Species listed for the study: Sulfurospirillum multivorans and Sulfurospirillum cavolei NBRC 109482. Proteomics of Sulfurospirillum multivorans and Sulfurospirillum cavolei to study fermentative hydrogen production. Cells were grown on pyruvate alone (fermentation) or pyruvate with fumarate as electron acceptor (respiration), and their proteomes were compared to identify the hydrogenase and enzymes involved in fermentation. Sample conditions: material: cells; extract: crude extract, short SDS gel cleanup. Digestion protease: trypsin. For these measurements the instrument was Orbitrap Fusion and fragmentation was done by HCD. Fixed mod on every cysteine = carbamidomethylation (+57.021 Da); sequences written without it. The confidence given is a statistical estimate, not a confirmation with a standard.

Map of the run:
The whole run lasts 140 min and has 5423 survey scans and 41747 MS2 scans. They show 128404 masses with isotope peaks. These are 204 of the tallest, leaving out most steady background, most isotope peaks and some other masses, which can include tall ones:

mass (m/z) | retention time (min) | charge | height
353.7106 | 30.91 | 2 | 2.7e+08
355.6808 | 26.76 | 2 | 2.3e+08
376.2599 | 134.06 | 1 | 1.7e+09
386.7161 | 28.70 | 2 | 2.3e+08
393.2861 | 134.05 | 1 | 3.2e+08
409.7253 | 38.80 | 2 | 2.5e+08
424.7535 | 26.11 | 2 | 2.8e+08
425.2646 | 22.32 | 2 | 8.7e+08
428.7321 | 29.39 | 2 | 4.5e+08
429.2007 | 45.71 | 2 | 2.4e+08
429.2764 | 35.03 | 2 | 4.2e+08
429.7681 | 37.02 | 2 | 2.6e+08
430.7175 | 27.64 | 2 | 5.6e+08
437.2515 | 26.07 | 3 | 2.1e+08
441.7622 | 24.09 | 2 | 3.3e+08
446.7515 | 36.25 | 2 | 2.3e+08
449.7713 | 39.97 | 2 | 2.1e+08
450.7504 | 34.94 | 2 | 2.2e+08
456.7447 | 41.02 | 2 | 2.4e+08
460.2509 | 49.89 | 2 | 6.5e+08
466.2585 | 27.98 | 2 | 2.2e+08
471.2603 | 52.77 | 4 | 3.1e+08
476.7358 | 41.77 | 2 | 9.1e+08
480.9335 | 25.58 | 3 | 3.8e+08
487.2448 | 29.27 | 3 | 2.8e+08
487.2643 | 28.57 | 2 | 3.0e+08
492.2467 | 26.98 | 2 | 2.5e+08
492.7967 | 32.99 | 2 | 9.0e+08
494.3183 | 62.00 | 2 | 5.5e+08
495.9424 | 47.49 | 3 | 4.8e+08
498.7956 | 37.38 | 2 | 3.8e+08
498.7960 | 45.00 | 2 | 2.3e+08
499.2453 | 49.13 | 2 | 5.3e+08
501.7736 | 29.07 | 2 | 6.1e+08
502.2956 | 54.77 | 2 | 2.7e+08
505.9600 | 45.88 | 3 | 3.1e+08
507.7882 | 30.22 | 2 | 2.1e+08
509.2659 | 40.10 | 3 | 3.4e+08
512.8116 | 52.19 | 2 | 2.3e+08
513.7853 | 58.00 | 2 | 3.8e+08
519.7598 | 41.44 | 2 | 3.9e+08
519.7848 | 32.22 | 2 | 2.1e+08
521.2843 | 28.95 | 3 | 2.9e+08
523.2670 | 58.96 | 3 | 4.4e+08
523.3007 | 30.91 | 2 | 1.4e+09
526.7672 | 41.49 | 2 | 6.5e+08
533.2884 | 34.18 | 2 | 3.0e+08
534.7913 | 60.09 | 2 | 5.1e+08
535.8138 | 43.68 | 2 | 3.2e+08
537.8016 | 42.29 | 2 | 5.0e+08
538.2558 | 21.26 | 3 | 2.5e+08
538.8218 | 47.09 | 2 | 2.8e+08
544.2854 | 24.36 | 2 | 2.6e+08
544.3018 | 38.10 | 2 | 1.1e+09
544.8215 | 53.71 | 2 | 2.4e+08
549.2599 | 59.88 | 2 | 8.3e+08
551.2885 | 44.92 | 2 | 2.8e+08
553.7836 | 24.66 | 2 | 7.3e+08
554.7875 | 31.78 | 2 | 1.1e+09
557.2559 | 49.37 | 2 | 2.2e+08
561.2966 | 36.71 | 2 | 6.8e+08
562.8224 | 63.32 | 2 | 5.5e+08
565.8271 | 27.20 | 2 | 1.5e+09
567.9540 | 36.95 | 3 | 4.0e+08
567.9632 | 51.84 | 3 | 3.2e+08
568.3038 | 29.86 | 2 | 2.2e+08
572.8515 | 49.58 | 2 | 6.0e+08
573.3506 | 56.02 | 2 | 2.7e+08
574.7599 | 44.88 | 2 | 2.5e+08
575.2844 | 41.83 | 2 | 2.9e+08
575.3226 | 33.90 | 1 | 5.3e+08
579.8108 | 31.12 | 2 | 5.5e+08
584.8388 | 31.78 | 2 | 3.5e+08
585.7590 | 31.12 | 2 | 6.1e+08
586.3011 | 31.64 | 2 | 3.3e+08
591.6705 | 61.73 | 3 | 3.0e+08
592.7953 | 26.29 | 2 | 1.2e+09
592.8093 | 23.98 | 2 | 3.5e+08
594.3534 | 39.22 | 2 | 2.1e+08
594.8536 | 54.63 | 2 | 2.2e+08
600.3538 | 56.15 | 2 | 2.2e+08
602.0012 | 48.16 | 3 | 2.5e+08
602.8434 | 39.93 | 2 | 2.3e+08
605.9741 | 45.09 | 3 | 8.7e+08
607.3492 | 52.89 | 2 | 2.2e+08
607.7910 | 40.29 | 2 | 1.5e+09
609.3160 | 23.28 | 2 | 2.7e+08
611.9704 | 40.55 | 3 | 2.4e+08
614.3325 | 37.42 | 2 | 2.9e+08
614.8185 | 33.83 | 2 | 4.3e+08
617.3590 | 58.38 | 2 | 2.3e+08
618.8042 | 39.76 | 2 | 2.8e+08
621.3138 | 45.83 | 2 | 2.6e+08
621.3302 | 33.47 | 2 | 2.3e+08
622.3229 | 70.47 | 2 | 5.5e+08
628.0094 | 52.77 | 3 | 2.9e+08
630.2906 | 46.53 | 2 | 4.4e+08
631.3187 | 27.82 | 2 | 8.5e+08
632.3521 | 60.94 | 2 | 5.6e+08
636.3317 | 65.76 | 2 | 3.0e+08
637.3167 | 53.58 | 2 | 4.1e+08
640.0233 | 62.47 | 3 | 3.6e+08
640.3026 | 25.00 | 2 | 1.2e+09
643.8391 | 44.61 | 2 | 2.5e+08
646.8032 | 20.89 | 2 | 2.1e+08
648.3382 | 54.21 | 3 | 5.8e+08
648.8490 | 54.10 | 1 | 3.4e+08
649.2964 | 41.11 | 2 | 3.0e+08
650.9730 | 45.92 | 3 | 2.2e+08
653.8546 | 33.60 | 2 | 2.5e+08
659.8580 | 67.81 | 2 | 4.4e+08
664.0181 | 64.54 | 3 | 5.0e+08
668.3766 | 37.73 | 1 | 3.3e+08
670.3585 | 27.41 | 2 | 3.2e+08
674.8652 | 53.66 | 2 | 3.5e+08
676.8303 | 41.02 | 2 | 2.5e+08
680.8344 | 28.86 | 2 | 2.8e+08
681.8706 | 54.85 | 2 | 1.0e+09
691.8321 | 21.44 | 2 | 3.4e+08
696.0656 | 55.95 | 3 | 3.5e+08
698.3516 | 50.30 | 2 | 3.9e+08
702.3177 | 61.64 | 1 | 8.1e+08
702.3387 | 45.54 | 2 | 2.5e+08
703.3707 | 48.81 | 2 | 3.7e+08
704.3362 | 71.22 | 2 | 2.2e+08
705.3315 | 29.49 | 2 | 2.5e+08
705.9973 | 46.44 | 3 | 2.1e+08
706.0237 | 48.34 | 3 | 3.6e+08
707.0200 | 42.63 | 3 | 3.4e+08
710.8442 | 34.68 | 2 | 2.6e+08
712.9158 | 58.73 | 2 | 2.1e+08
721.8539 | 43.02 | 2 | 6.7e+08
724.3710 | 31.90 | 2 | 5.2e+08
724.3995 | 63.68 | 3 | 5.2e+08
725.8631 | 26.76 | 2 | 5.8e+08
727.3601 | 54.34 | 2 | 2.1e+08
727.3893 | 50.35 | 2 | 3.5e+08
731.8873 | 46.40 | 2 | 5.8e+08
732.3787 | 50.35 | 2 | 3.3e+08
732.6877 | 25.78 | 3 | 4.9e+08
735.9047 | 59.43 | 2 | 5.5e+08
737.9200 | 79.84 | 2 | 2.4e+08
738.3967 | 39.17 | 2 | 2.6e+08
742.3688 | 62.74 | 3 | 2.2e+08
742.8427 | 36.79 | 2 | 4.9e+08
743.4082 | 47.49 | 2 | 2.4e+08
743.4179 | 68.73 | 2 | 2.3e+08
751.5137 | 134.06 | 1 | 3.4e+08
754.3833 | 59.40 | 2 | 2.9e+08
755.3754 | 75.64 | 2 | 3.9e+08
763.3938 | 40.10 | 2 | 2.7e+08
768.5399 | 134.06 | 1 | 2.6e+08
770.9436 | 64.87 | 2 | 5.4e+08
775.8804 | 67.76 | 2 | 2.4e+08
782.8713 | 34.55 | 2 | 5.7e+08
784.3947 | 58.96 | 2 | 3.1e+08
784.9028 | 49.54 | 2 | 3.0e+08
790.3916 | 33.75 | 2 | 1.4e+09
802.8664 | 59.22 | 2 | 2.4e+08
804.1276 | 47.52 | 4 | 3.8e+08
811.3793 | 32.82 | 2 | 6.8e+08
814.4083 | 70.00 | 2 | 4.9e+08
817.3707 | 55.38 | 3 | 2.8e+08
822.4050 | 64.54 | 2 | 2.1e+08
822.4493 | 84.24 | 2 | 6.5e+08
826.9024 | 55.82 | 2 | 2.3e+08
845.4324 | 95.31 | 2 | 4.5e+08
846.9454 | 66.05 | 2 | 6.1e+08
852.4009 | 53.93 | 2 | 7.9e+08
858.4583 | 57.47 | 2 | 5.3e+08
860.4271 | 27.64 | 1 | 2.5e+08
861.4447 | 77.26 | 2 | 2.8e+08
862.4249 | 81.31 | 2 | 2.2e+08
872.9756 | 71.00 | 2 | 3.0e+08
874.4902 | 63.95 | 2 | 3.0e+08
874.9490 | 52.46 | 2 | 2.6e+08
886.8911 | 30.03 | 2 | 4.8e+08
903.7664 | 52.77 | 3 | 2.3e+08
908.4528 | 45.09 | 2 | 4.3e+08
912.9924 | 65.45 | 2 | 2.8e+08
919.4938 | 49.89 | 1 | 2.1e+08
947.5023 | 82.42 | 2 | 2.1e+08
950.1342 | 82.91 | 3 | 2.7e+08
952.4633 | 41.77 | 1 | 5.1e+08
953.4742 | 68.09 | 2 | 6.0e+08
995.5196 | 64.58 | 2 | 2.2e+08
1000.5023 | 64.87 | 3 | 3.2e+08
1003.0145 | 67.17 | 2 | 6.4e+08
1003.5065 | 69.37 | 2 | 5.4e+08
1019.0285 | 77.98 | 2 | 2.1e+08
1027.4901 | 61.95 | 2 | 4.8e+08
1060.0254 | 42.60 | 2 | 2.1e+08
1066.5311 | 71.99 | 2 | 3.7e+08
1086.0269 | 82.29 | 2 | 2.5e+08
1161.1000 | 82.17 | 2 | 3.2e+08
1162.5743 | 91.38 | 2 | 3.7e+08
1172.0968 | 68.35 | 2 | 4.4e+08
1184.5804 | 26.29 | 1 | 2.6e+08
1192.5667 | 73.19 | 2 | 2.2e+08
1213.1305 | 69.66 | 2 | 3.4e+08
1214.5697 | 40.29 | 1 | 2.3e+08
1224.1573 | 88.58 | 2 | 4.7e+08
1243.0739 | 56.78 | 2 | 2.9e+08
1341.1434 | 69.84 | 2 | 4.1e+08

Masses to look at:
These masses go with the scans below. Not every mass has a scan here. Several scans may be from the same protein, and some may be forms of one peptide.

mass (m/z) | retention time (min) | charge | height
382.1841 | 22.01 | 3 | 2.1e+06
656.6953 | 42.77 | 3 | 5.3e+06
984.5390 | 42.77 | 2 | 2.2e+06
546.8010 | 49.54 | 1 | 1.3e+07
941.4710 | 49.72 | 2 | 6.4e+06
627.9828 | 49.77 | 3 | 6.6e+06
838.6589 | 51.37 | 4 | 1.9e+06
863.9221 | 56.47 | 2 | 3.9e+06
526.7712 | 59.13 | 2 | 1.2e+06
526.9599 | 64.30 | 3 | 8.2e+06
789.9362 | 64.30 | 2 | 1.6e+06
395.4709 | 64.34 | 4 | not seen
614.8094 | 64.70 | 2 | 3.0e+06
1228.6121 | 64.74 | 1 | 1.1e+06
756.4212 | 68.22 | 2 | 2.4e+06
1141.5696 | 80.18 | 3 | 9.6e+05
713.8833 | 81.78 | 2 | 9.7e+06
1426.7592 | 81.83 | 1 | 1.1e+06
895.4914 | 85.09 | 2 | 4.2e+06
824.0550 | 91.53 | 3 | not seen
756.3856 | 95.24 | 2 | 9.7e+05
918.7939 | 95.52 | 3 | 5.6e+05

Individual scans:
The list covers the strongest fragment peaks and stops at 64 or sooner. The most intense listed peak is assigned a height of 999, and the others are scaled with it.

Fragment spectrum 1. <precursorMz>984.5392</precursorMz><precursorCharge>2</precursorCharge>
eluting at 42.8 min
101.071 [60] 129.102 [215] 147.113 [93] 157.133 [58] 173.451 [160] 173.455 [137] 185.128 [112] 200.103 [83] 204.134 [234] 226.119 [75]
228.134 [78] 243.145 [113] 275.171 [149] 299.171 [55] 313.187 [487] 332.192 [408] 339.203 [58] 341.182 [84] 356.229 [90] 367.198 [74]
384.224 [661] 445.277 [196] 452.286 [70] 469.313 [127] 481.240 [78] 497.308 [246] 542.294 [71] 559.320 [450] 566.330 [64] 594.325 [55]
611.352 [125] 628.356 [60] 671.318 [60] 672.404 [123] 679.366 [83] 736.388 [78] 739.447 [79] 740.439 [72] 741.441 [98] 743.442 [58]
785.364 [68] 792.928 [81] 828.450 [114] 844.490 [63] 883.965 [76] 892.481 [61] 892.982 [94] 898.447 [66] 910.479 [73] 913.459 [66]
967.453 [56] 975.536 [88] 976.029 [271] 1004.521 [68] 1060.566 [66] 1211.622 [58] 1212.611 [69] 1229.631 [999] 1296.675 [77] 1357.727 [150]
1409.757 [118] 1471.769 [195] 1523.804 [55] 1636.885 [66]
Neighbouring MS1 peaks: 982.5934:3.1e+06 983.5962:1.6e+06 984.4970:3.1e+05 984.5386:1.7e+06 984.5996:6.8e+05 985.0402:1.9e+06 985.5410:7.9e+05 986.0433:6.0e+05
Fragment annotation: 147.113: y1 | 204.134: y2 | 275.171: y3 | 332.192: y4 | 445.277: y5 | 559.320: y6 | 672.404: y7 | 743.442: y8 | 844.490: y9 | 1004.521: y10 | 1229.631: y12 | 1357.727: y13 | 679.366: y13++ | 1471.769: y14 | 736.388: y14++ | 792.928: y15++ | 828.450: y16++ | 892.481: y17++ | 185.128: b2 | 313.187: b3 | 384.224: b4 | 497.308: b5 | 611.352: b6 | 739.447: b7 | 1296.675: b12 | 1409.757: b13 | 1523.804: b14 | 1636.885: b15 | 129.102: y1-H2O | 542.294: y6-NH3 | 1211.622: y12-H2O | 1212.611: y12-NH3 | 883.965: y17-NH3++ | 367.198: b4-NH3 | 594.325: b6-NH3 | 157.133: a2 | 356.229: a4 | 469.313: a5 | 975.536: parent-H2O++ | 976.029: parent-NH3++ | 200.103: internal QA | 226.119: internal PQ | 228.134: internal LN | 243.145: internal NK | 299.171: internal ALN | 671.318: internal PQCTAI | 101.071: imm(Q) | 892.982: y17++ isotope
Potential peptides:
1. ALQALNKPQCTAINLGAGK 0.99
From: UDP-glucose 4-epimerase (galE, A0AA86DYZ4)

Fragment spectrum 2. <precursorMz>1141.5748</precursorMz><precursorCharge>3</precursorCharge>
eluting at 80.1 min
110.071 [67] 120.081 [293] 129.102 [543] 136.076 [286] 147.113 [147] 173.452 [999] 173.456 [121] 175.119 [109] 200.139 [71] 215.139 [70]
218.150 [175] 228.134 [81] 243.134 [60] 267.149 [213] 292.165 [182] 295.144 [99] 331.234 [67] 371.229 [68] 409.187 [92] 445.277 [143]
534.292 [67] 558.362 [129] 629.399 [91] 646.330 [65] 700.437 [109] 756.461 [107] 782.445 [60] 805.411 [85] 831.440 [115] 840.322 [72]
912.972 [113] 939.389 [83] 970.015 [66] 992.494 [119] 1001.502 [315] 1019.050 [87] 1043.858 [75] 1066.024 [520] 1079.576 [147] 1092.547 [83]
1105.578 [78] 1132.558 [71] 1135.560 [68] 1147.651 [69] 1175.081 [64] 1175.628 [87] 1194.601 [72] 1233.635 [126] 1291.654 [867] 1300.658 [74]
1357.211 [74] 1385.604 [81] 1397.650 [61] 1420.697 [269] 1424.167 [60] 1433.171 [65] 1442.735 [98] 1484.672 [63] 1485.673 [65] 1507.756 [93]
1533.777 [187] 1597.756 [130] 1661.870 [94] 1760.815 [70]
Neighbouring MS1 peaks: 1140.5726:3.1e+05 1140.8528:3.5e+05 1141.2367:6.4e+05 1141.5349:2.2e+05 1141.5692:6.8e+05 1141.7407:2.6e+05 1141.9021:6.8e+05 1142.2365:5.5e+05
Fragment annotation: none
Potential peptides: none found

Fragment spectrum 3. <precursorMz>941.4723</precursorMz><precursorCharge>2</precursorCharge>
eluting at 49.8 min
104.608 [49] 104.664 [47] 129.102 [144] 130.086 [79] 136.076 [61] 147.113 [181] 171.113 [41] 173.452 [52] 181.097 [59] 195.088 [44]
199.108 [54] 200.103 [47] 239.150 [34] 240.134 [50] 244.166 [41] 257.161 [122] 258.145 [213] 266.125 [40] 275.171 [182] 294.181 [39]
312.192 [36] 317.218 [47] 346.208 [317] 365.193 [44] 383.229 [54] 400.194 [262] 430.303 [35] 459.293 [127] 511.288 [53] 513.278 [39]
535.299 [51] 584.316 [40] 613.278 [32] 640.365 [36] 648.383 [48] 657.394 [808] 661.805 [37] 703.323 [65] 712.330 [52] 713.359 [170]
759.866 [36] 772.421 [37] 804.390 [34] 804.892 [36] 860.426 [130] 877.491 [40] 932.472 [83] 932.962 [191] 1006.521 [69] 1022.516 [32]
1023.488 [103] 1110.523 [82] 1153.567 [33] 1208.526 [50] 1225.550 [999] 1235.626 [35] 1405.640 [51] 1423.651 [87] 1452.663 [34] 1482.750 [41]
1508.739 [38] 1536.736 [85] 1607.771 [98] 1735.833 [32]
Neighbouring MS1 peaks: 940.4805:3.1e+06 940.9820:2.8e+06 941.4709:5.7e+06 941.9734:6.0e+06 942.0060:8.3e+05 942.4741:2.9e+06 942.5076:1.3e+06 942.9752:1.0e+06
Fragment annotation: 147.113: y1 | 275.171: y2 | 346.208: y3 | 459.293: y4 | 657.394: y6 | 772.421: y7 | 1022.516: y9 | 1482.750: y13 | 400.194: b4 | 513.278: b5 | 584.316: b6 | 713.359: b7 | 860.426: b8 | 1023.488: b9 | 1110.523: b10 | 1225.550: b11 | 613.278: b11++ | 661.805: b12++ | 1423.651: b13 | 712.330: b13++ | 1536.736: b14 | 1607.771: b15 | 804.390: b15++ | 1735.833: b16 | 129.102: y1-H2O | 130.086: y1-NH3 | 257.161: y2-H2O | 258.145: y2-NH3 | 640.365: y6-NH3 | 1208.526: b11-NH3 | 1405.640: b13-H2O | 703.323: b13-H2O++ | 759.866: b14-H2O++ | 1508.739: a14 | 932.472: parent-H2O++ | 932.962: parent-NH3++ | 171.113: internal PT-CO | 181.097: internal PT-H2O | 199.108: internal PT | 200.103: internal AQ | 294.181: internal PTL-H2O | 312.192: internal PTL | 383.229: internal PTLA | 511.288: internal PTLAQ | 136.076: imm(Y) | 804.892: b15++ isotope
Potential peptides:
1. RAGDIAEFYSDPTLAQK 0.99
From: UDP-glucose 4-epimerase (galE, A0AA86DYZ4)

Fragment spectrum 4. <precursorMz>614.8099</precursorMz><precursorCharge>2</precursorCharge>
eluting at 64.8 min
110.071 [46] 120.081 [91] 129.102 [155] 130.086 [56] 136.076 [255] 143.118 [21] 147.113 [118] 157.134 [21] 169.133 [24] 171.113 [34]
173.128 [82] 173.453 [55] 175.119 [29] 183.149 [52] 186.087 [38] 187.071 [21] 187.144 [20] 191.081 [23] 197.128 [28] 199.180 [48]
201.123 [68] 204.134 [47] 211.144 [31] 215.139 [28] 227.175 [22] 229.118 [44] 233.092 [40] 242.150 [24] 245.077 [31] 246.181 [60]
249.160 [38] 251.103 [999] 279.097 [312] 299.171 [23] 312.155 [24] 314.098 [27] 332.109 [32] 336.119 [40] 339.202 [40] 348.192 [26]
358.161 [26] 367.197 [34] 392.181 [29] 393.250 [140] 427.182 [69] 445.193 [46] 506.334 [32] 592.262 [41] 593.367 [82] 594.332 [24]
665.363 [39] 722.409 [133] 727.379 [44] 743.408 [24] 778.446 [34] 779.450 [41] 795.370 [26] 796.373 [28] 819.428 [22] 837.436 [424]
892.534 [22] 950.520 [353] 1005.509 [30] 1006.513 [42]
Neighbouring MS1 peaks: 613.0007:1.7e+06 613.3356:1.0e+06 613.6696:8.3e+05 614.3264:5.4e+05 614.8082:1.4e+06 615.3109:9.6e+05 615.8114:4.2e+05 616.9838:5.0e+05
Fragment annotation: 147.113: y1 | 246.181: y2 | 393.250: y3 | 506.334: y4 | 593.367: y5 | 722.409: y6 | 837.436: y7 | 950.520: y8 | 279.097: b2 | 392.181: b3 | 129.102: y1-H2O | 130.086: y1-NH3 | 819.428: y7-H2O | 251.103: a2 | 173.128: internal SI-CO | 201.123: internal SI | 229.118: internal LD | 245.077: internal DE | 314.098: internal DES-H2O | 332.109: internal DES | 348.192: internal SIF | 358.161: internal LDE | 445.193: internal LDES | 120.081: imm(F) | 136.076: imm(Y)
Potential peptides:
1. DYLDESIFVK 0.99
From: WbqC family protein (SMUL_0387, A0AA86AJN6)

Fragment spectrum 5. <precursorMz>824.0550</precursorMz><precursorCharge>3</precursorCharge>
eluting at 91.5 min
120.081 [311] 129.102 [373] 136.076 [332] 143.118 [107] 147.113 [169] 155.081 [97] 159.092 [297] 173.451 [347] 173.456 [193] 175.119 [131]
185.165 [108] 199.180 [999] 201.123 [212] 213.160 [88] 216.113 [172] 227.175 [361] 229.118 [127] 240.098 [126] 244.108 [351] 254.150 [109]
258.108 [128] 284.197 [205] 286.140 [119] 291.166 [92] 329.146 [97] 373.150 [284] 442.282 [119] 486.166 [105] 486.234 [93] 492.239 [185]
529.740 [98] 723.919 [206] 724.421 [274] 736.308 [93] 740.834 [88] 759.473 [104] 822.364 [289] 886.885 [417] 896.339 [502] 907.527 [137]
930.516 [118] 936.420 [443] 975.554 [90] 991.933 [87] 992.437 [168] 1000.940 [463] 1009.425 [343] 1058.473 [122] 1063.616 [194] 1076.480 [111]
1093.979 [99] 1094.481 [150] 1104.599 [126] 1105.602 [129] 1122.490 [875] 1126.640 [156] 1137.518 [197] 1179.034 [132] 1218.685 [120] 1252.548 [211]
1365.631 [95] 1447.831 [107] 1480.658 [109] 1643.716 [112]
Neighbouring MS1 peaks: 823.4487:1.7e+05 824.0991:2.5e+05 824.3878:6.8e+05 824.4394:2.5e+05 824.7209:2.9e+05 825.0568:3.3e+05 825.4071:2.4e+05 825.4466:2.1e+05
Fragment annotation: 175.119: y1 | 492.239: y3 | 736.308: y5 | 896.339: y6 | 1009.425: y7 | 1137.518: y8 | 1252.548: y9 | 1365.631: y10 | 1480.658: y11 | 740.834: y11++ | 1643.716: y12 | 822.364: y12++ | 886.885: y13++ | 936.420: y14++ | 1000.940: y15++ | 1093.979: y16++ | 1122.490: y17++ | 1179.034: y18++ | 227.175: b2 | 284.197: b3 | 991.933: y15-H2O++ | 199.180: a2 | 201.123: internal EV-CO | 216.113: internal GW-CO | 229.118: internal EV | 244.108: internal GW | 373.150: internal GWE | 486.234: internal LGWE | 136.076: imm(Y) | 159.092: imm(W) | 992.437: y15-H2O++ isotope | 1094.481: y16++ isotope
Potential peptides:
1. LLGWEVEYDLDKICEDMWR 0.99
From: UDP-glucose 4-epimerase (galE, A0AA86DYZ4)

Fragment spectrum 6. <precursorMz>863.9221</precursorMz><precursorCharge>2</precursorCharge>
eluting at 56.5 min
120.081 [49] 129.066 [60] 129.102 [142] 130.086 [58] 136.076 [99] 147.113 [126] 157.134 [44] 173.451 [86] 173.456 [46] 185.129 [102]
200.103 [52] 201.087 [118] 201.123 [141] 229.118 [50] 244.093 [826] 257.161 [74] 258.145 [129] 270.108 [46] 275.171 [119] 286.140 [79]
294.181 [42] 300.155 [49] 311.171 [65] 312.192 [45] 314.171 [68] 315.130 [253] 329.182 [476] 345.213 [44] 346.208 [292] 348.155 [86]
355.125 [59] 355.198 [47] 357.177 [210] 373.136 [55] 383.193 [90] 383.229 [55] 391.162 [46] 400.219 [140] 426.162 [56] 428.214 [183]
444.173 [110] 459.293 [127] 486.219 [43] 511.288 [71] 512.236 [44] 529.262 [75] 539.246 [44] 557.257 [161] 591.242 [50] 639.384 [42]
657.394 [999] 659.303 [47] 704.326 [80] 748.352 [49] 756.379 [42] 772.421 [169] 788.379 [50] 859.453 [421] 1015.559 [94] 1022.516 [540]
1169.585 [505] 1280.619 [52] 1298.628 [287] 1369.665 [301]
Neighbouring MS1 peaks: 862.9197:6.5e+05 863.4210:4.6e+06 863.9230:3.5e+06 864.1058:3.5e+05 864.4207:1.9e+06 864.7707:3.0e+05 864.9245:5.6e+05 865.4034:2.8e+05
Fragment annotation: 147.113: y1 | 275.171: y2 | 346.208: y3 | 459.293: y4 | 657.394: y6 | 772.421: y7 | 859.453: y8 | 1022.516: y9 | 1169.585: y10 | 1298.628: y11 | 1369.665: y12 | 129.066: b2 | 244.093: b3 | 357.177: b4 | 428.214: b5 | 557.257: b6 | 704.326: b7 | 129.102: y1-H2O | 130.086: y1-NH3 | 257.161: y2-H2O | 258.145: y2-NH3 | 329.182: y3-NH3 | 639.384: y6-H2O | 1280.619: y11-H2O | 539.246: b6-H2O | 400.219: a5 | 529.262: a6 | 157.134: internal IA-CO | 185.129: internal IA | 200.103: internal AQ | 201.087: internal AE | 201.123: internal DI-CO | 229.118: internal DI | 286.140: internal GDI | 294.181: internal PTL-H2O | 300.155: internal DIA | 312.192: internal PTL | 314.171: internal IAE | 348.155: internal AEF | 383.229: internal PTLA | 511.288: internal PTLAQ | 120.081: imm(F) | 136.076: imm(Y)
Potential peptides:
1. AGDIAEFYSDPTLAQK picked at isotope +1 0.99
From: UDP-glucose 4-epimerase (galE, A0AA86DYZ4)

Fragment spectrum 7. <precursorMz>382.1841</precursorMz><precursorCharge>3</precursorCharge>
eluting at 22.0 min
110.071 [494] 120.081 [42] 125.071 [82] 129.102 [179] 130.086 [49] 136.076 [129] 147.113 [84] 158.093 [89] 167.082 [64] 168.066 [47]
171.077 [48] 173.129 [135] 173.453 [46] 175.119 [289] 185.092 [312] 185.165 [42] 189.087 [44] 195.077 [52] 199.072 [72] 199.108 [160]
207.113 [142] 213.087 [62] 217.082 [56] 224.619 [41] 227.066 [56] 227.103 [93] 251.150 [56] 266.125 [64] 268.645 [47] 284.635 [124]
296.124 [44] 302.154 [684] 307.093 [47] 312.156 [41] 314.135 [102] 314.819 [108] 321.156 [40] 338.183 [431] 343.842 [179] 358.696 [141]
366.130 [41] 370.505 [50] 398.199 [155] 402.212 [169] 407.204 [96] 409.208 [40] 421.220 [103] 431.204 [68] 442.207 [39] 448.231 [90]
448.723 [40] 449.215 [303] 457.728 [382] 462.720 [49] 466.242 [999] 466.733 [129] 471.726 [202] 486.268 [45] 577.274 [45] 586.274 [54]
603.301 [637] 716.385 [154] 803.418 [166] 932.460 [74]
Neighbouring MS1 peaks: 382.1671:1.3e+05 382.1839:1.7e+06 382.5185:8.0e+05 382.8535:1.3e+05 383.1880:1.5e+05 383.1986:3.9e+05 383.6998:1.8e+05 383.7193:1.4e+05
Fragment annotation: 175.119: y1 | 338.183: y2 | 466.242: y3 | 603.301: y4 | 302.154: y4++ | 716.385: y5 | 358.696: y5++ | 803.418: y6 | 402.212: y6++ | 932.460: y7 | 466.733: y7++ | 343.842: y8+++ | 213.087: b2 | 158.093: y1-NH3 | 321.156: y2-NH3 | 448.231: y3-H2O | 449.215: y3-NH3 | 586.274: y4-NH3 | 457.728: y7-H2O++ | 195.077: b2-H2O | 185.092: a2 | 314.135: a3 | 189.087: internal ES-CO | 199.072: internal ES-H2O | 199.108: internal PE-CO | 217.082: internal ES | 227.103: internal PE | 251.150: internal LH | 266.125: internal HQ | 110.071: imm(H) | 136.076: imm(Y)
Potential peptides:
1. DPESLHQYR 0.99
From: CHAD domain-containing protein (SMUL_1254, A0AA86AKL6)

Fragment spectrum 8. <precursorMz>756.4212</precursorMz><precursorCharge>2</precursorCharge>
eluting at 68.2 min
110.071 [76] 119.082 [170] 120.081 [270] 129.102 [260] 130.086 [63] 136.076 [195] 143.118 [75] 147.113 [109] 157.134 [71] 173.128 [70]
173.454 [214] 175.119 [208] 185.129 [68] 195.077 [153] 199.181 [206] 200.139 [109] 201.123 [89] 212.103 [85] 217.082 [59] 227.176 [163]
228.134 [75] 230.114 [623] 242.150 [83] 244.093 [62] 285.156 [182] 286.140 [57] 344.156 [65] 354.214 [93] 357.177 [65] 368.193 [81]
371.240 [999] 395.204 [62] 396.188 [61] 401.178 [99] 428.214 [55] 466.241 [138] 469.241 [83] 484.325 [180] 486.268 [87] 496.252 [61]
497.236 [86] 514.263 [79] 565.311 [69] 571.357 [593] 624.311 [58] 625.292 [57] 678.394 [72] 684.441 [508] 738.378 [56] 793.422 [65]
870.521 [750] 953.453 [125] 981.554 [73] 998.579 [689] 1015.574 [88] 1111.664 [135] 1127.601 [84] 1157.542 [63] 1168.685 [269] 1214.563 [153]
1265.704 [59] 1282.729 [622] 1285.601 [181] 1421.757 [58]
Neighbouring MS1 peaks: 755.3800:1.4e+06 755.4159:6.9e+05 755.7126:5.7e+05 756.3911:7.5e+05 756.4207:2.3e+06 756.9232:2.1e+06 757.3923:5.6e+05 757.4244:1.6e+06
Fragment annotation: 175.119: y1 | 371.240: y3 | 484.325: y4 | 571.357: y5 | 684.441: y6 | 870.521: y7 | 998.579: y8 | 1111.664: y9 | 1168.685: y10 | 1282.729: y11 | 230.114: b2 | 344.156: b3 | 401.178: b4 | 514.263: b5 | 354.214: y3-NH3 | 981.554: y8-NH3 | 1265.704: y11-NH3 | 212.103: b2-H2O | 496.252: b5-H2O | 497.236: b5-NH3 | 624.311: b6-H2O | 625.292: b6-NH3 | 486.268: a5 | 173.128: internal LS-CO | 201.123: internal LS | 242.150: internal LQ | 285.156: internal NGL
Potential peptides:
1. TQNGLQWLSIPVR 0.99
From: WbqC family protein (SMUL_0387, A0AA86AJN6)
Likely interfering peptide: LLAGGFCDLVAYGR, 2+, precursor 756.39. Ions: 227.176: b2 | 395.204: y3 | 466.241: y4 | 565.311: y5 | 678.394: y6 | 793.422: y7 | 953.453: y8 | 1157.542: y10 | 1214.563: y11 | 1285.601: y12

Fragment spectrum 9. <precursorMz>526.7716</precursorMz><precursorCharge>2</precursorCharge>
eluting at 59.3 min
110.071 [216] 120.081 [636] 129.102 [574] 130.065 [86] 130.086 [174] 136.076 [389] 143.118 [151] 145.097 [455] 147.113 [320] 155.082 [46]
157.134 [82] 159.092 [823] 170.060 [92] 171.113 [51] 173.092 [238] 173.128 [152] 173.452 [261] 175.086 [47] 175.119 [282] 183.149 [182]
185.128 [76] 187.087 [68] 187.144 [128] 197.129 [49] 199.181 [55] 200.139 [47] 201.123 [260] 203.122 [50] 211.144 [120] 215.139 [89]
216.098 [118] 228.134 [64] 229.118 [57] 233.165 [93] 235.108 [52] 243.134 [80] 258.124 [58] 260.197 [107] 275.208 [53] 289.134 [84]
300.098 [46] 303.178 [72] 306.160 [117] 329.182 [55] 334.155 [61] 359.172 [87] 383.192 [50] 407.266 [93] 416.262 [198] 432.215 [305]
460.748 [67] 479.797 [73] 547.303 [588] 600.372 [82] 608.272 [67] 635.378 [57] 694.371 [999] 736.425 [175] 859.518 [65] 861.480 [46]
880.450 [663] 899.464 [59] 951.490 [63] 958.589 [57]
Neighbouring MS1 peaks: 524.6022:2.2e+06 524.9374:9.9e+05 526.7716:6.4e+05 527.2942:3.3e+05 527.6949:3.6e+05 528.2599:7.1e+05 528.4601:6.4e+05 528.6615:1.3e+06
Fragment annotation: 175.119: y1 | 303.178: y2 | 416.262: y3 | 547.303: y4 | 694.371: y5 | 880.450: y6 | 951.490: y7 | 173.092: b2 | 359.172: b3 | 432.215: y6-NH3++ | 155.082: b2-H2O | 145.097: a2 | 258.124: internal AW | 306.160: internal WF-CO | 334.155: internal WF | 120.081: imm(F) | 159.092: imm(W)
Potential peptides:
1. TAWFMLQR 0.99
From: ISSpo3, transposase (SMUL_1797, A0AA86ANL2)

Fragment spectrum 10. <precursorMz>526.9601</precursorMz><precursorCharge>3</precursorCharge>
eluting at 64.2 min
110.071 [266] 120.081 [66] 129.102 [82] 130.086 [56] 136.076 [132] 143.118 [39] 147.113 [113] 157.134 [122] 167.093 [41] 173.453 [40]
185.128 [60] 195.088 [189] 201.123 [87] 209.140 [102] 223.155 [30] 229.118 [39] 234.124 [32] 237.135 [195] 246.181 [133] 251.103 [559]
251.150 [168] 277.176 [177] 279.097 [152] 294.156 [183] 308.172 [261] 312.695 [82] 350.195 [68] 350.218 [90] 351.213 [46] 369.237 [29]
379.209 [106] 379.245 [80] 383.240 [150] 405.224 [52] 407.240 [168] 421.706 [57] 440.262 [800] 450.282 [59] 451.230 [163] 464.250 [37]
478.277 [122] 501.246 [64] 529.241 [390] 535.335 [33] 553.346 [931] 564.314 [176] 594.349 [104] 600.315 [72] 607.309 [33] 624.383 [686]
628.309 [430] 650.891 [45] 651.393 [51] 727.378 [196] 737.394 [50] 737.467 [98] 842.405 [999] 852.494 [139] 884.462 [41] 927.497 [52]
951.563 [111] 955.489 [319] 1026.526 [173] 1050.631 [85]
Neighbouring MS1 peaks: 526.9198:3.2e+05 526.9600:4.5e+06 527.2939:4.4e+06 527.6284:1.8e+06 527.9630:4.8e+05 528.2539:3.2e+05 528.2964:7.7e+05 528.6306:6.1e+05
Fragment annotation: 147.113: y1 | 246.181: y2 | 383.240: y3 | 440.262: y4 | 553.346: y5 | 277.176: y5++ | 624.383: y6 | 312.695: y6++ | 737.467: y7 | 369.237: y7++ | 852.494: y8 | 951.563: y9 | 1050.631: y10 | 594.349: y11++ | 650.891: y12++ | 279.097: b2 | 529.241: b4 | 628.309: b5 | 727.378: b6 | 842.405: b7 | 421.706: b7++ | 955.489: b8 | 1026.526: b9 | 129.102: y1-H2O | 130.086: y1-NH3 | 251.103: a2 | 501.246: a4 | 600.315: a5 | 927.497: a8 | 157.134: internal LA-CO | 167.093: internal GH-CO | 185.128: internal LA | 195.088: internal GH | 201.123: internal DL-CO | 209.140: internal HV-CO | 223.155: internal LH-CO | 229.118: internal DL | 237.135: internal HV | 251.150: internal LH | 294.156: internal GHV | 308.172: internal LGH | 350.218: internal LHV | 379.209: internal ALGH | 407.240: internal LGHV | 451.230: internal HVVD | 110.071: imm(H) | 136.076: imm(Y) | 651.393: y12++ isotope
Potential peptides:
1. DYLHVVDLALGHVK 0.99
From: UDP-glucose 4-epimerase (galE, A0AA86DYZ4)

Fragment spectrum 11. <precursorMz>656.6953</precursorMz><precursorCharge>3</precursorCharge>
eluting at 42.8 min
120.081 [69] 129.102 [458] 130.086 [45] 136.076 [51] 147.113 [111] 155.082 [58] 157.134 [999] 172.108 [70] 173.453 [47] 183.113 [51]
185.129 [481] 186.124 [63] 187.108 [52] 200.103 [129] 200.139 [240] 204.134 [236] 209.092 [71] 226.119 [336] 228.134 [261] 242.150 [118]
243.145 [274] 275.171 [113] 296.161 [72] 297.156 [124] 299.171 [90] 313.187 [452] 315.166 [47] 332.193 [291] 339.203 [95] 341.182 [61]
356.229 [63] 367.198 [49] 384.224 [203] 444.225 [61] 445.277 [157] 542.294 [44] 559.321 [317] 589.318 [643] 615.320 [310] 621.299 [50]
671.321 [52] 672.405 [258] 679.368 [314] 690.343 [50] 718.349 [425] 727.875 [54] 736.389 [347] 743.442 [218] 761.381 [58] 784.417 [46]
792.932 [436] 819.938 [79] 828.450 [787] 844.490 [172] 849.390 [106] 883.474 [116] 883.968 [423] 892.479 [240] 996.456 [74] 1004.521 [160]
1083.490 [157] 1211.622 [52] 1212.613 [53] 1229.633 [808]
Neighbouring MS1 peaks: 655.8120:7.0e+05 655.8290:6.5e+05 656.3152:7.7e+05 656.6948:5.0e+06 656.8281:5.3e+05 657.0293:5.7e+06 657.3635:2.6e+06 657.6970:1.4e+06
The same neutral mass as scan 1, at another charge and at about the same time. Shared peaks include that scan's y9, y10, y12, y13++, y14++, y15++, y16++ and y17++.
Fragment annotation: 147.113: y1 | 204.134: y2 | 275.171: y3 | 332.193: y4 | 445.277: y5 | 559.321: y6 | 672.405: y7 | 743.442: y8 | 844.490: y9 | 1004.521: y10 | 1229.633: y12 | 615.320: y12++ | 679.368: y13++ | 736.389: y14++ | 792.932: y15++ | 828.450: y16++ | 892.479: y17++ | 185.129: b2 | 313.187: b3 | 384.224: b4 | 129.102: y1-H2O | 130.086: y1-NH3 | 186.124: y2-H2O | 187.108: y2-NH3 | 315.166: y4-NH3 | 542.294: y6-NH3 | 1211.622: y12-H2O | 1212.613: y12-NH3 | 727.875: y14-NH3++ | 784.417: y15-NH3++ | 819.938: y16-NH3++ | 883.474: y17-H2O++ | 883.968: y17-NH3++ | 296.161: b3-NH3 | 367.198: b4-NH3 | 157.134: a2 | 356.229: a4 | 172.108: internal QA-CO | 200.103: internal QA | 200.139: internal LN-CO | 226.119: internal PQ | 228.134: internal LN | 242.150: internal LQ | 243.145: internal NK | 299.171: internal ALN | 671.321: internal PQCTAI
Potential peptides:
1. ALQALNKPQCTAINLGAGK 0.99
From: UDP-glucose 4-epimerase (galE, A0AA86DYZ4)

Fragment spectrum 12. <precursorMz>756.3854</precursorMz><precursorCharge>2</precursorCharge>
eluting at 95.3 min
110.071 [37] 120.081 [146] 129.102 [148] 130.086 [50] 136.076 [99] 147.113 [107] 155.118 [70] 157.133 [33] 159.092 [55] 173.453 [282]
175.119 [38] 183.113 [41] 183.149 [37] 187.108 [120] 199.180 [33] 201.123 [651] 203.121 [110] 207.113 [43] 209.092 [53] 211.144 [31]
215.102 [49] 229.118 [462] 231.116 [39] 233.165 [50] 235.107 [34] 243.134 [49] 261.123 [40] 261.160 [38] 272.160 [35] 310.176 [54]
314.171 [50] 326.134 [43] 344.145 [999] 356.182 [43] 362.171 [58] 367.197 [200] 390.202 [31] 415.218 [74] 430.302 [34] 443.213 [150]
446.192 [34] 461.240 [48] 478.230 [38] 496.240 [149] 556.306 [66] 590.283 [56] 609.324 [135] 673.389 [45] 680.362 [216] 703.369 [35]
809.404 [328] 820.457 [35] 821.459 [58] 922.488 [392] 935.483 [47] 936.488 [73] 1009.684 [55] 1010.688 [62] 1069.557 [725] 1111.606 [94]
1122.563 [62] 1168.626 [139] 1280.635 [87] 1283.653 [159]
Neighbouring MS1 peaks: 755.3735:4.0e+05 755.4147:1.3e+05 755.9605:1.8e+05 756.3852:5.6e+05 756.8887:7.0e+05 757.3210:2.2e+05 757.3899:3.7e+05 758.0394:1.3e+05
Fragment annotation: 147.113: y1 | 310.176: y2 | 367.197: y3 | 496.240: y4 | 609.324: y5 | 680.362: y6 | 809.404: y7 | 922.488: y8 | 1069.557: y9 | 1168.626: y10 | 1283.653: y11 | 229.118: b2 | 344.145: b3 | 443.213: b4 | 590.283: b5 | 703.369: b6 | 129.102: y1-H2O | 130.086: y1-NH3 | 478.230: y4-H2O | 326.134: b3-H2O | 201.123: a2 | 415.218: a4 | 187.108: internal DV-CO | 215.102: internal DV | 233.165: internal FL-CO | 243.134: internal LE | 261.160: internal FL | 314.171: internal LEA | 362.171: internal DVF | 390.202: internal FLE | 461.240: internal FLEA | 120.081: imm(F) | 136.076: imm(Y)
Potential peptides:
1. DLDVFLEALEGYK 0.99
From: CHAD domain-containing protein (SMUL_1254, A0AA86AKL6)

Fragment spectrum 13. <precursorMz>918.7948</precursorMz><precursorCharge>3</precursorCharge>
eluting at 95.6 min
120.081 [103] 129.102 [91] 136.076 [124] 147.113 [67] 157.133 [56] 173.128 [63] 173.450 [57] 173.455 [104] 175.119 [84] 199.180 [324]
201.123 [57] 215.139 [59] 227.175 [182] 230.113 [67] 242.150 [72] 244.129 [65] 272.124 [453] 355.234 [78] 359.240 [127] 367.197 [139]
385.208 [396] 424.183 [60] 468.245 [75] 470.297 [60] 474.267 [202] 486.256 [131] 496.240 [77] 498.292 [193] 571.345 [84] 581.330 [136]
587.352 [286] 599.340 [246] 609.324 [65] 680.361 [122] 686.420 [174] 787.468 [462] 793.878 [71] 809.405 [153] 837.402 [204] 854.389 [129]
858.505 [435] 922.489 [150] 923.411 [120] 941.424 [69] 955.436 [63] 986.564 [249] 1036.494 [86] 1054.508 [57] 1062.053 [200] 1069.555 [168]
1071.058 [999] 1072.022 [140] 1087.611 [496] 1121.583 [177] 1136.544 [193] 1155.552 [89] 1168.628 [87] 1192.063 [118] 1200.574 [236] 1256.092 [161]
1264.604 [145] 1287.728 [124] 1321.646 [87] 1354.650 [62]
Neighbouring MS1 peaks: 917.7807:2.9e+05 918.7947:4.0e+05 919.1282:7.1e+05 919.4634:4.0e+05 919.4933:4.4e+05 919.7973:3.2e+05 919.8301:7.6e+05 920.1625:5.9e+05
Against scan 12, the neutral mass is about 1242.61 Da heavier. The peaks in common include that scan's y3, y4, y5, y6, y7, y8, y9 and y10.
Fragment annotation: 147.113: y1 | 367.197: y3 | 496.240: y4 | 609.324: y5 | 680.361: y6 | 809.405: y7 | 922.489: y8 | 1069.555: y9 | 1168.628: y10 | 1072.022: y18++ | 1136.544: y19++ | 1200.574: y20++ | 1264.604: y21++ | 227.175: b2 | 355.234: b3 | 793.878: b13++ | 129.102: y1-H2O | 1192.063: y20-NH3++ | 1256.092: y21-NH3++ | 199.180: a2 | 120.081: imm(F) | 136.076: imm(Y)
Potential peptides:
1. ILQQETNEMRDLDVFLEALEGYK 0.99
From: CHAD domain-containing protein (SMUL_1254, A0AA86AKL6)

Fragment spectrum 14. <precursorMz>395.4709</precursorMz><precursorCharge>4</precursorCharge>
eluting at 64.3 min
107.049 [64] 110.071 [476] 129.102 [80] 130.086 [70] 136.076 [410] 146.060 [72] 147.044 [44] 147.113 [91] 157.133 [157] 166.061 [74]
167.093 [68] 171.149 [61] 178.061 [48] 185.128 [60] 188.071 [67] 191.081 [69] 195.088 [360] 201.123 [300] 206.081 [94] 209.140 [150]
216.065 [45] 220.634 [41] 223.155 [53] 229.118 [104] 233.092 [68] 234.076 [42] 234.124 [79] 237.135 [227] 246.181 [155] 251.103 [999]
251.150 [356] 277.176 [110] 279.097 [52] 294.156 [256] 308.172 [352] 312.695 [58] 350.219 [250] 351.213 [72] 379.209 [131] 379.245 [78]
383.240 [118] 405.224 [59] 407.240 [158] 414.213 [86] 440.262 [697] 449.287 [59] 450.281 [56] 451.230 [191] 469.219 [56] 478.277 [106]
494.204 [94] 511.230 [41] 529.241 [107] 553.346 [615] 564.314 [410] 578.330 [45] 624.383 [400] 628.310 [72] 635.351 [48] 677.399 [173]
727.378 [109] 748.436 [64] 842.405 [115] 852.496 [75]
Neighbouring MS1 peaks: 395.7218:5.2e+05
Same neutral mass as scan 10, in a different charge state and at about the same time. Recurring here: that scan's y2, y3, y4, y5, y5++, y6, y6++ and y8.
Fragment annotation: 147.113: y1 | 246.181: y2 | 383.240: y3 | 440.262: y4 | 220.634: y4++ | 553.346: y5 | 277.176: y5++ | 624.383: y6 | 312.695: y6++ | 852.496: y8 | 279.097: b2 | 529.241: b4 | 628.310: b5 | 727.378: b6 | 842.405: b7 | 129.102: y1-H2O | 130.086: y1-NH3 | 511.230: b4-H2O | 251.103: a2 | 157.133: internal LA-CO | 167.093: internal GH-CO | 185.128: internal LA | 195.088: internal GH | 201.123: internal DL-CO | 209.140: internal HV-CO | 223.155: internal LH-CO | 229.118: internal DL | 237.135: internal HV | 251.150: internal LH | 294.156: internal GHV | 308.172: internal LGH | 350.219: internal LHV | 379.209: internal ALGH | 407.240: internal LGHV | 414.213: internal YLH | 449.287: internal LHVV | 451.230: internal HVVD | 110.071: imm(H) | 136.076: imm(Y)
Potential peptides:
1. DYLHVVDLALGHVK 0.99
From: UDP-glucose 4-epimerase (galE, A0AA86DYZ4)

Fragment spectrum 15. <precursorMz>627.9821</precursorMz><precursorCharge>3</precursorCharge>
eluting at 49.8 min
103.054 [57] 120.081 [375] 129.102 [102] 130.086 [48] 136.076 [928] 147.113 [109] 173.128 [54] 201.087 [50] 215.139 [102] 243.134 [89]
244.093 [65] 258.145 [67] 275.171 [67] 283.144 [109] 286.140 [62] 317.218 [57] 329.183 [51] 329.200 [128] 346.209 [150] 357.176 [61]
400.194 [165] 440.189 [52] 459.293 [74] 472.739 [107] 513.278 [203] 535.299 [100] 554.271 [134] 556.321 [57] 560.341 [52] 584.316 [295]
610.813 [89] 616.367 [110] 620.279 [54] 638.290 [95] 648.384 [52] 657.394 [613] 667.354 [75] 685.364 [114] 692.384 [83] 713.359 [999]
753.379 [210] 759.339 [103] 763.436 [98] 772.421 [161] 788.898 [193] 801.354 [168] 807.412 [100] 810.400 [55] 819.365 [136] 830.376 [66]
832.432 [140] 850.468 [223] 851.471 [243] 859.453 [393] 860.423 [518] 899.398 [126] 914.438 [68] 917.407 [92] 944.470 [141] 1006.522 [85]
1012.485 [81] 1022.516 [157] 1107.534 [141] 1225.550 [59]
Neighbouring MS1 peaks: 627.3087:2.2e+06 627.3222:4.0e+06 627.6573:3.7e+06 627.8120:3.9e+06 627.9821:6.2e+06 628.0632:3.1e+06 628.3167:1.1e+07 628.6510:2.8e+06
The same neutral mass as scan 3, at another charge and at about the same time. Shared peaks include scan 3's b11, y1, y2, y3, y4, y6, y7 and y9.
Fragment annotation: 147.113: y1 | 275.171: y2 | 346.209: y3 | 459.293: y4 | 560.341: y5 | 657.394: y6 | 329.200: y6++ | 772.421: y7 | 859.453: y8 | 1022.516: y9 | 400.194: b4 | 513.278: b5 | 584.316: b6 | 713.359: b7 | 860.423: b8 | 1225.550: b11 | 129.102: y1-H2O | 130.086: y1-NH3 | 258.145: y2-NH3 | 329.183: y3-NH3 | 556.321: a6 | 685.364: a7 | 832.432: a8 | 201.087: internal AE | 215.139: internal TL | 244.093: internal AGD | 286.140: internal GDI | 357.176: internal AGDI | 120.081: imm(F) | 136.076: imm(Y)
Potential peptides:
1. RAGDIAEFYSDPTLAQK 0.99
From: UDP-glucose 4-epimerase (galE, A0AA86DYZ4)
Likely interfering peptide: NRGEASSGASISFGEIGLK, 3+, precursor 627.32. Ions: 317.218: y3 | 616.367: y6 | 759.339: b8 | 763.436: y7 | 830.376: b9 | 850.468: y8 | 917.407: b10

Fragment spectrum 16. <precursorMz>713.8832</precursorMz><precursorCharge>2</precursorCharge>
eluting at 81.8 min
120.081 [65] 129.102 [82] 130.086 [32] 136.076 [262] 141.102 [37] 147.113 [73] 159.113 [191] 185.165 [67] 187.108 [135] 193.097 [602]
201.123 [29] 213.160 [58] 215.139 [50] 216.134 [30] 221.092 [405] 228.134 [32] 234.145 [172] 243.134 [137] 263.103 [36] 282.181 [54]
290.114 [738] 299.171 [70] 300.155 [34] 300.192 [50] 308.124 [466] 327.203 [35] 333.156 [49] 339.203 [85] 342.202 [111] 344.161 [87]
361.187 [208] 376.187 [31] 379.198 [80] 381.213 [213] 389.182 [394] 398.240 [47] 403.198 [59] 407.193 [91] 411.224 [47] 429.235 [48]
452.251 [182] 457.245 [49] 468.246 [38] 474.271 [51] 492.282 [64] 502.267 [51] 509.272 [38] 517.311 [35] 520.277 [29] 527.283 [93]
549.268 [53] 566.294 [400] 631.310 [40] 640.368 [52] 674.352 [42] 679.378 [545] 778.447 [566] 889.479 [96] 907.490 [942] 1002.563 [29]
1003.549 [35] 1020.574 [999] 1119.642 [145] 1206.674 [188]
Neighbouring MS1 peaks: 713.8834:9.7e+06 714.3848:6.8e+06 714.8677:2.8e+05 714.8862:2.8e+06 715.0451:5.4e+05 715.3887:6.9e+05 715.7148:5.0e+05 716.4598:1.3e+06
Fragment annotation: 147.113: y1 | 234.145: y2 | 381.213: y3 | 452.251: y4 | 566.294: y5 | 679.378: y6 | 778.447: y7 | 907.490: y8 | 1020.574: y9 | 1119.642: y10 | 1206.674: y11 | 221.092: b2 | 308.124: b3 | 407.193: b4 | 520.277: b5 | 129.102: y1-H2O | 130.086: y1-NH3 | 216.134: y2-H2O | 549.268: y5-NH3 | 889.479: y8-H2O | 1002.563: y9-H2O | 1003.549: y9-NH3 | 290.114: b3-H2O | 389.182: b4-H2O | 502.267: b5-H2O | 631.310: b6-H2O | 193.097: a2 | 379.198: a4 | 492.282: a5 | 159.113: internal SV-CO | 185.165: internal VL-CO | 187.108: internal SV | 213.160: internal VL | 215.139: internal LE-CO | 228.134: internal IN | 243.134: internal LE | 282.181: internal SVL-H2O | 299.171: internal INA | 300.192: internal SVL | 327.203: internal VIN | 333.156: internal NAF | 342.202: internal VLE | 398.240: internal VINA | 429.235: internal SVLE | 120.081: imm(F) | 136.076: imm(Y)
Potential peptides:
1. GYSVLEVINAFSK 0.99
From: UDP-glucose 4-epimerase (galE, A0AA86DYZ4)

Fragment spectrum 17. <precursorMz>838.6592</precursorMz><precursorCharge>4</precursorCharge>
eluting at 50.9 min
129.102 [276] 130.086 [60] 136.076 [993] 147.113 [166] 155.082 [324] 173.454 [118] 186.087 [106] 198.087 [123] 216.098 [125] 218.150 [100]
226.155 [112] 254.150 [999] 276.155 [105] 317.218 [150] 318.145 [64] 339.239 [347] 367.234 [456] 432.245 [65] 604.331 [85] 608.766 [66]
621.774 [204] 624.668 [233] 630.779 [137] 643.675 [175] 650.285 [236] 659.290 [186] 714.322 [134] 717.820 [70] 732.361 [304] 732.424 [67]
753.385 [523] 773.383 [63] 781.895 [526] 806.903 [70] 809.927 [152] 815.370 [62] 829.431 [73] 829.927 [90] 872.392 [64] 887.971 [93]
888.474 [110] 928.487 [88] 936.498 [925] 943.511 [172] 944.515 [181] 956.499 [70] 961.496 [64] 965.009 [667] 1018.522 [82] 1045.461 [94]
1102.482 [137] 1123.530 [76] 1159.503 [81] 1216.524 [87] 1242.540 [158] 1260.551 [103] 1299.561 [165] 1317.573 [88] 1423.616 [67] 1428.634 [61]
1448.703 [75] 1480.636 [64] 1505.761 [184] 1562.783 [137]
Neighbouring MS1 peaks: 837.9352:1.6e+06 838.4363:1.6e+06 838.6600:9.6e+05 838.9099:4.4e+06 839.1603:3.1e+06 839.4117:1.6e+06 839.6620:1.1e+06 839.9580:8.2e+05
Fragment annotation: none
Potential peptides: no reliable match

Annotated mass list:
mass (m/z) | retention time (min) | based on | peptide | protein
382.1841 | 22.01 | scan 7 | DPESLHQYR | CHAD domain-containing protein (A0AA86AKL6)
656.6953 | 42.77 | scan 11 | ALQALNKPQCTAINLGAGK | galE
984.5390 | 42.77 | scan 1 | ALQALNKPQCTAINLGAGK | galE
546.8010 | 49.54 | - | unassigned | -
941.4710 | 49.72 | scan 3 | RAGDIAEFYSDPTLAQK | galE
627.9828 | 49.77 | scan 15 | RAGDIAEFYSDPTLAQK | galE
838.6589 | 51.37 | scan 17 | unassigned | -
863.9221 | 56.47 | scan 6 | AGDIAEFYSDPTLAQK picked at isotope +1 | galE
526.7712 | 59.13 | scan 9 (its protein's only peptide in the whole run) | TAWFMLQR | ISSpo3, transposase (A0AA86ANL2) (rests on one peptide)
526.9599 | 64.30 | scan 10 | DYLHVVDLALGHVK | galE
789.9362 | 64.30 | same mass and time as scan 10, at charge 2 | DYLHVVDLALGHVK | galE
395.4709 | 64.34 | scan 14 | DYLHVVDLALGHVK | galE
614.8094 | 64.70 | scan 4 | DYLDESIFVK | WbqC family protein (A0AA86AJN6)
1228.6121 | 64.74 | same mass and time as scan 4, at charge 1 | DYLDESIFVK | WbqC family protein (A0AA86AJN6)
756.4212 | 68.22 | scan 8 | TQNGLQWLSIPVR | WbqC family protein (A0AA86AJN6)
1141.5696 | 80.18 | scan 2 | unassigned | -
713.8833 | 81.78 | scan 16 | GYSVLEVINAFSK | galE
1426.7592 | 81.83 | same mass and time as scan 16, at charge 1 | GYSVLEVINAFSK | galE
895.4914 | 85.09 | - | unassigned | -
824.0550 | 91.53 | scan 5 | LLGWEVEYDLDKICEDMWR | galE
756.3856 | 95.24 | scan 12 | DLDVFLEALEGYK | CHAD domain-containing protein (A0AA86AKL6)
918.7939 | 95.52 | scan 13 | ILQQETNEMRDLDVFLEALEGYK | CHAD domain-containing protein (A0AA86AKL6)

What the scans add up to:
- Scans 1, 3, 5, 6, 10, 11, 14, 15 and 16: 6 peptides of UDP-glucose 4-epimerase (galE, A0AA86DYZ4). These scans cover residues 229-274 and 288-323 of its 334 residues.
- Scans 4 and 8: 2 peptides of WbqC family protein (SMUL_0387, A0AA86AJN6). These scans cover residues 48-60 and 172-181 of its 230 residues.
- Scans 7, 12 and 13: 3 peptides of CHAD domain-containing protein (SMUL_1254, A0AA86AKL6). These scans cover residues 40-48 and 79-101 of its 295 residues.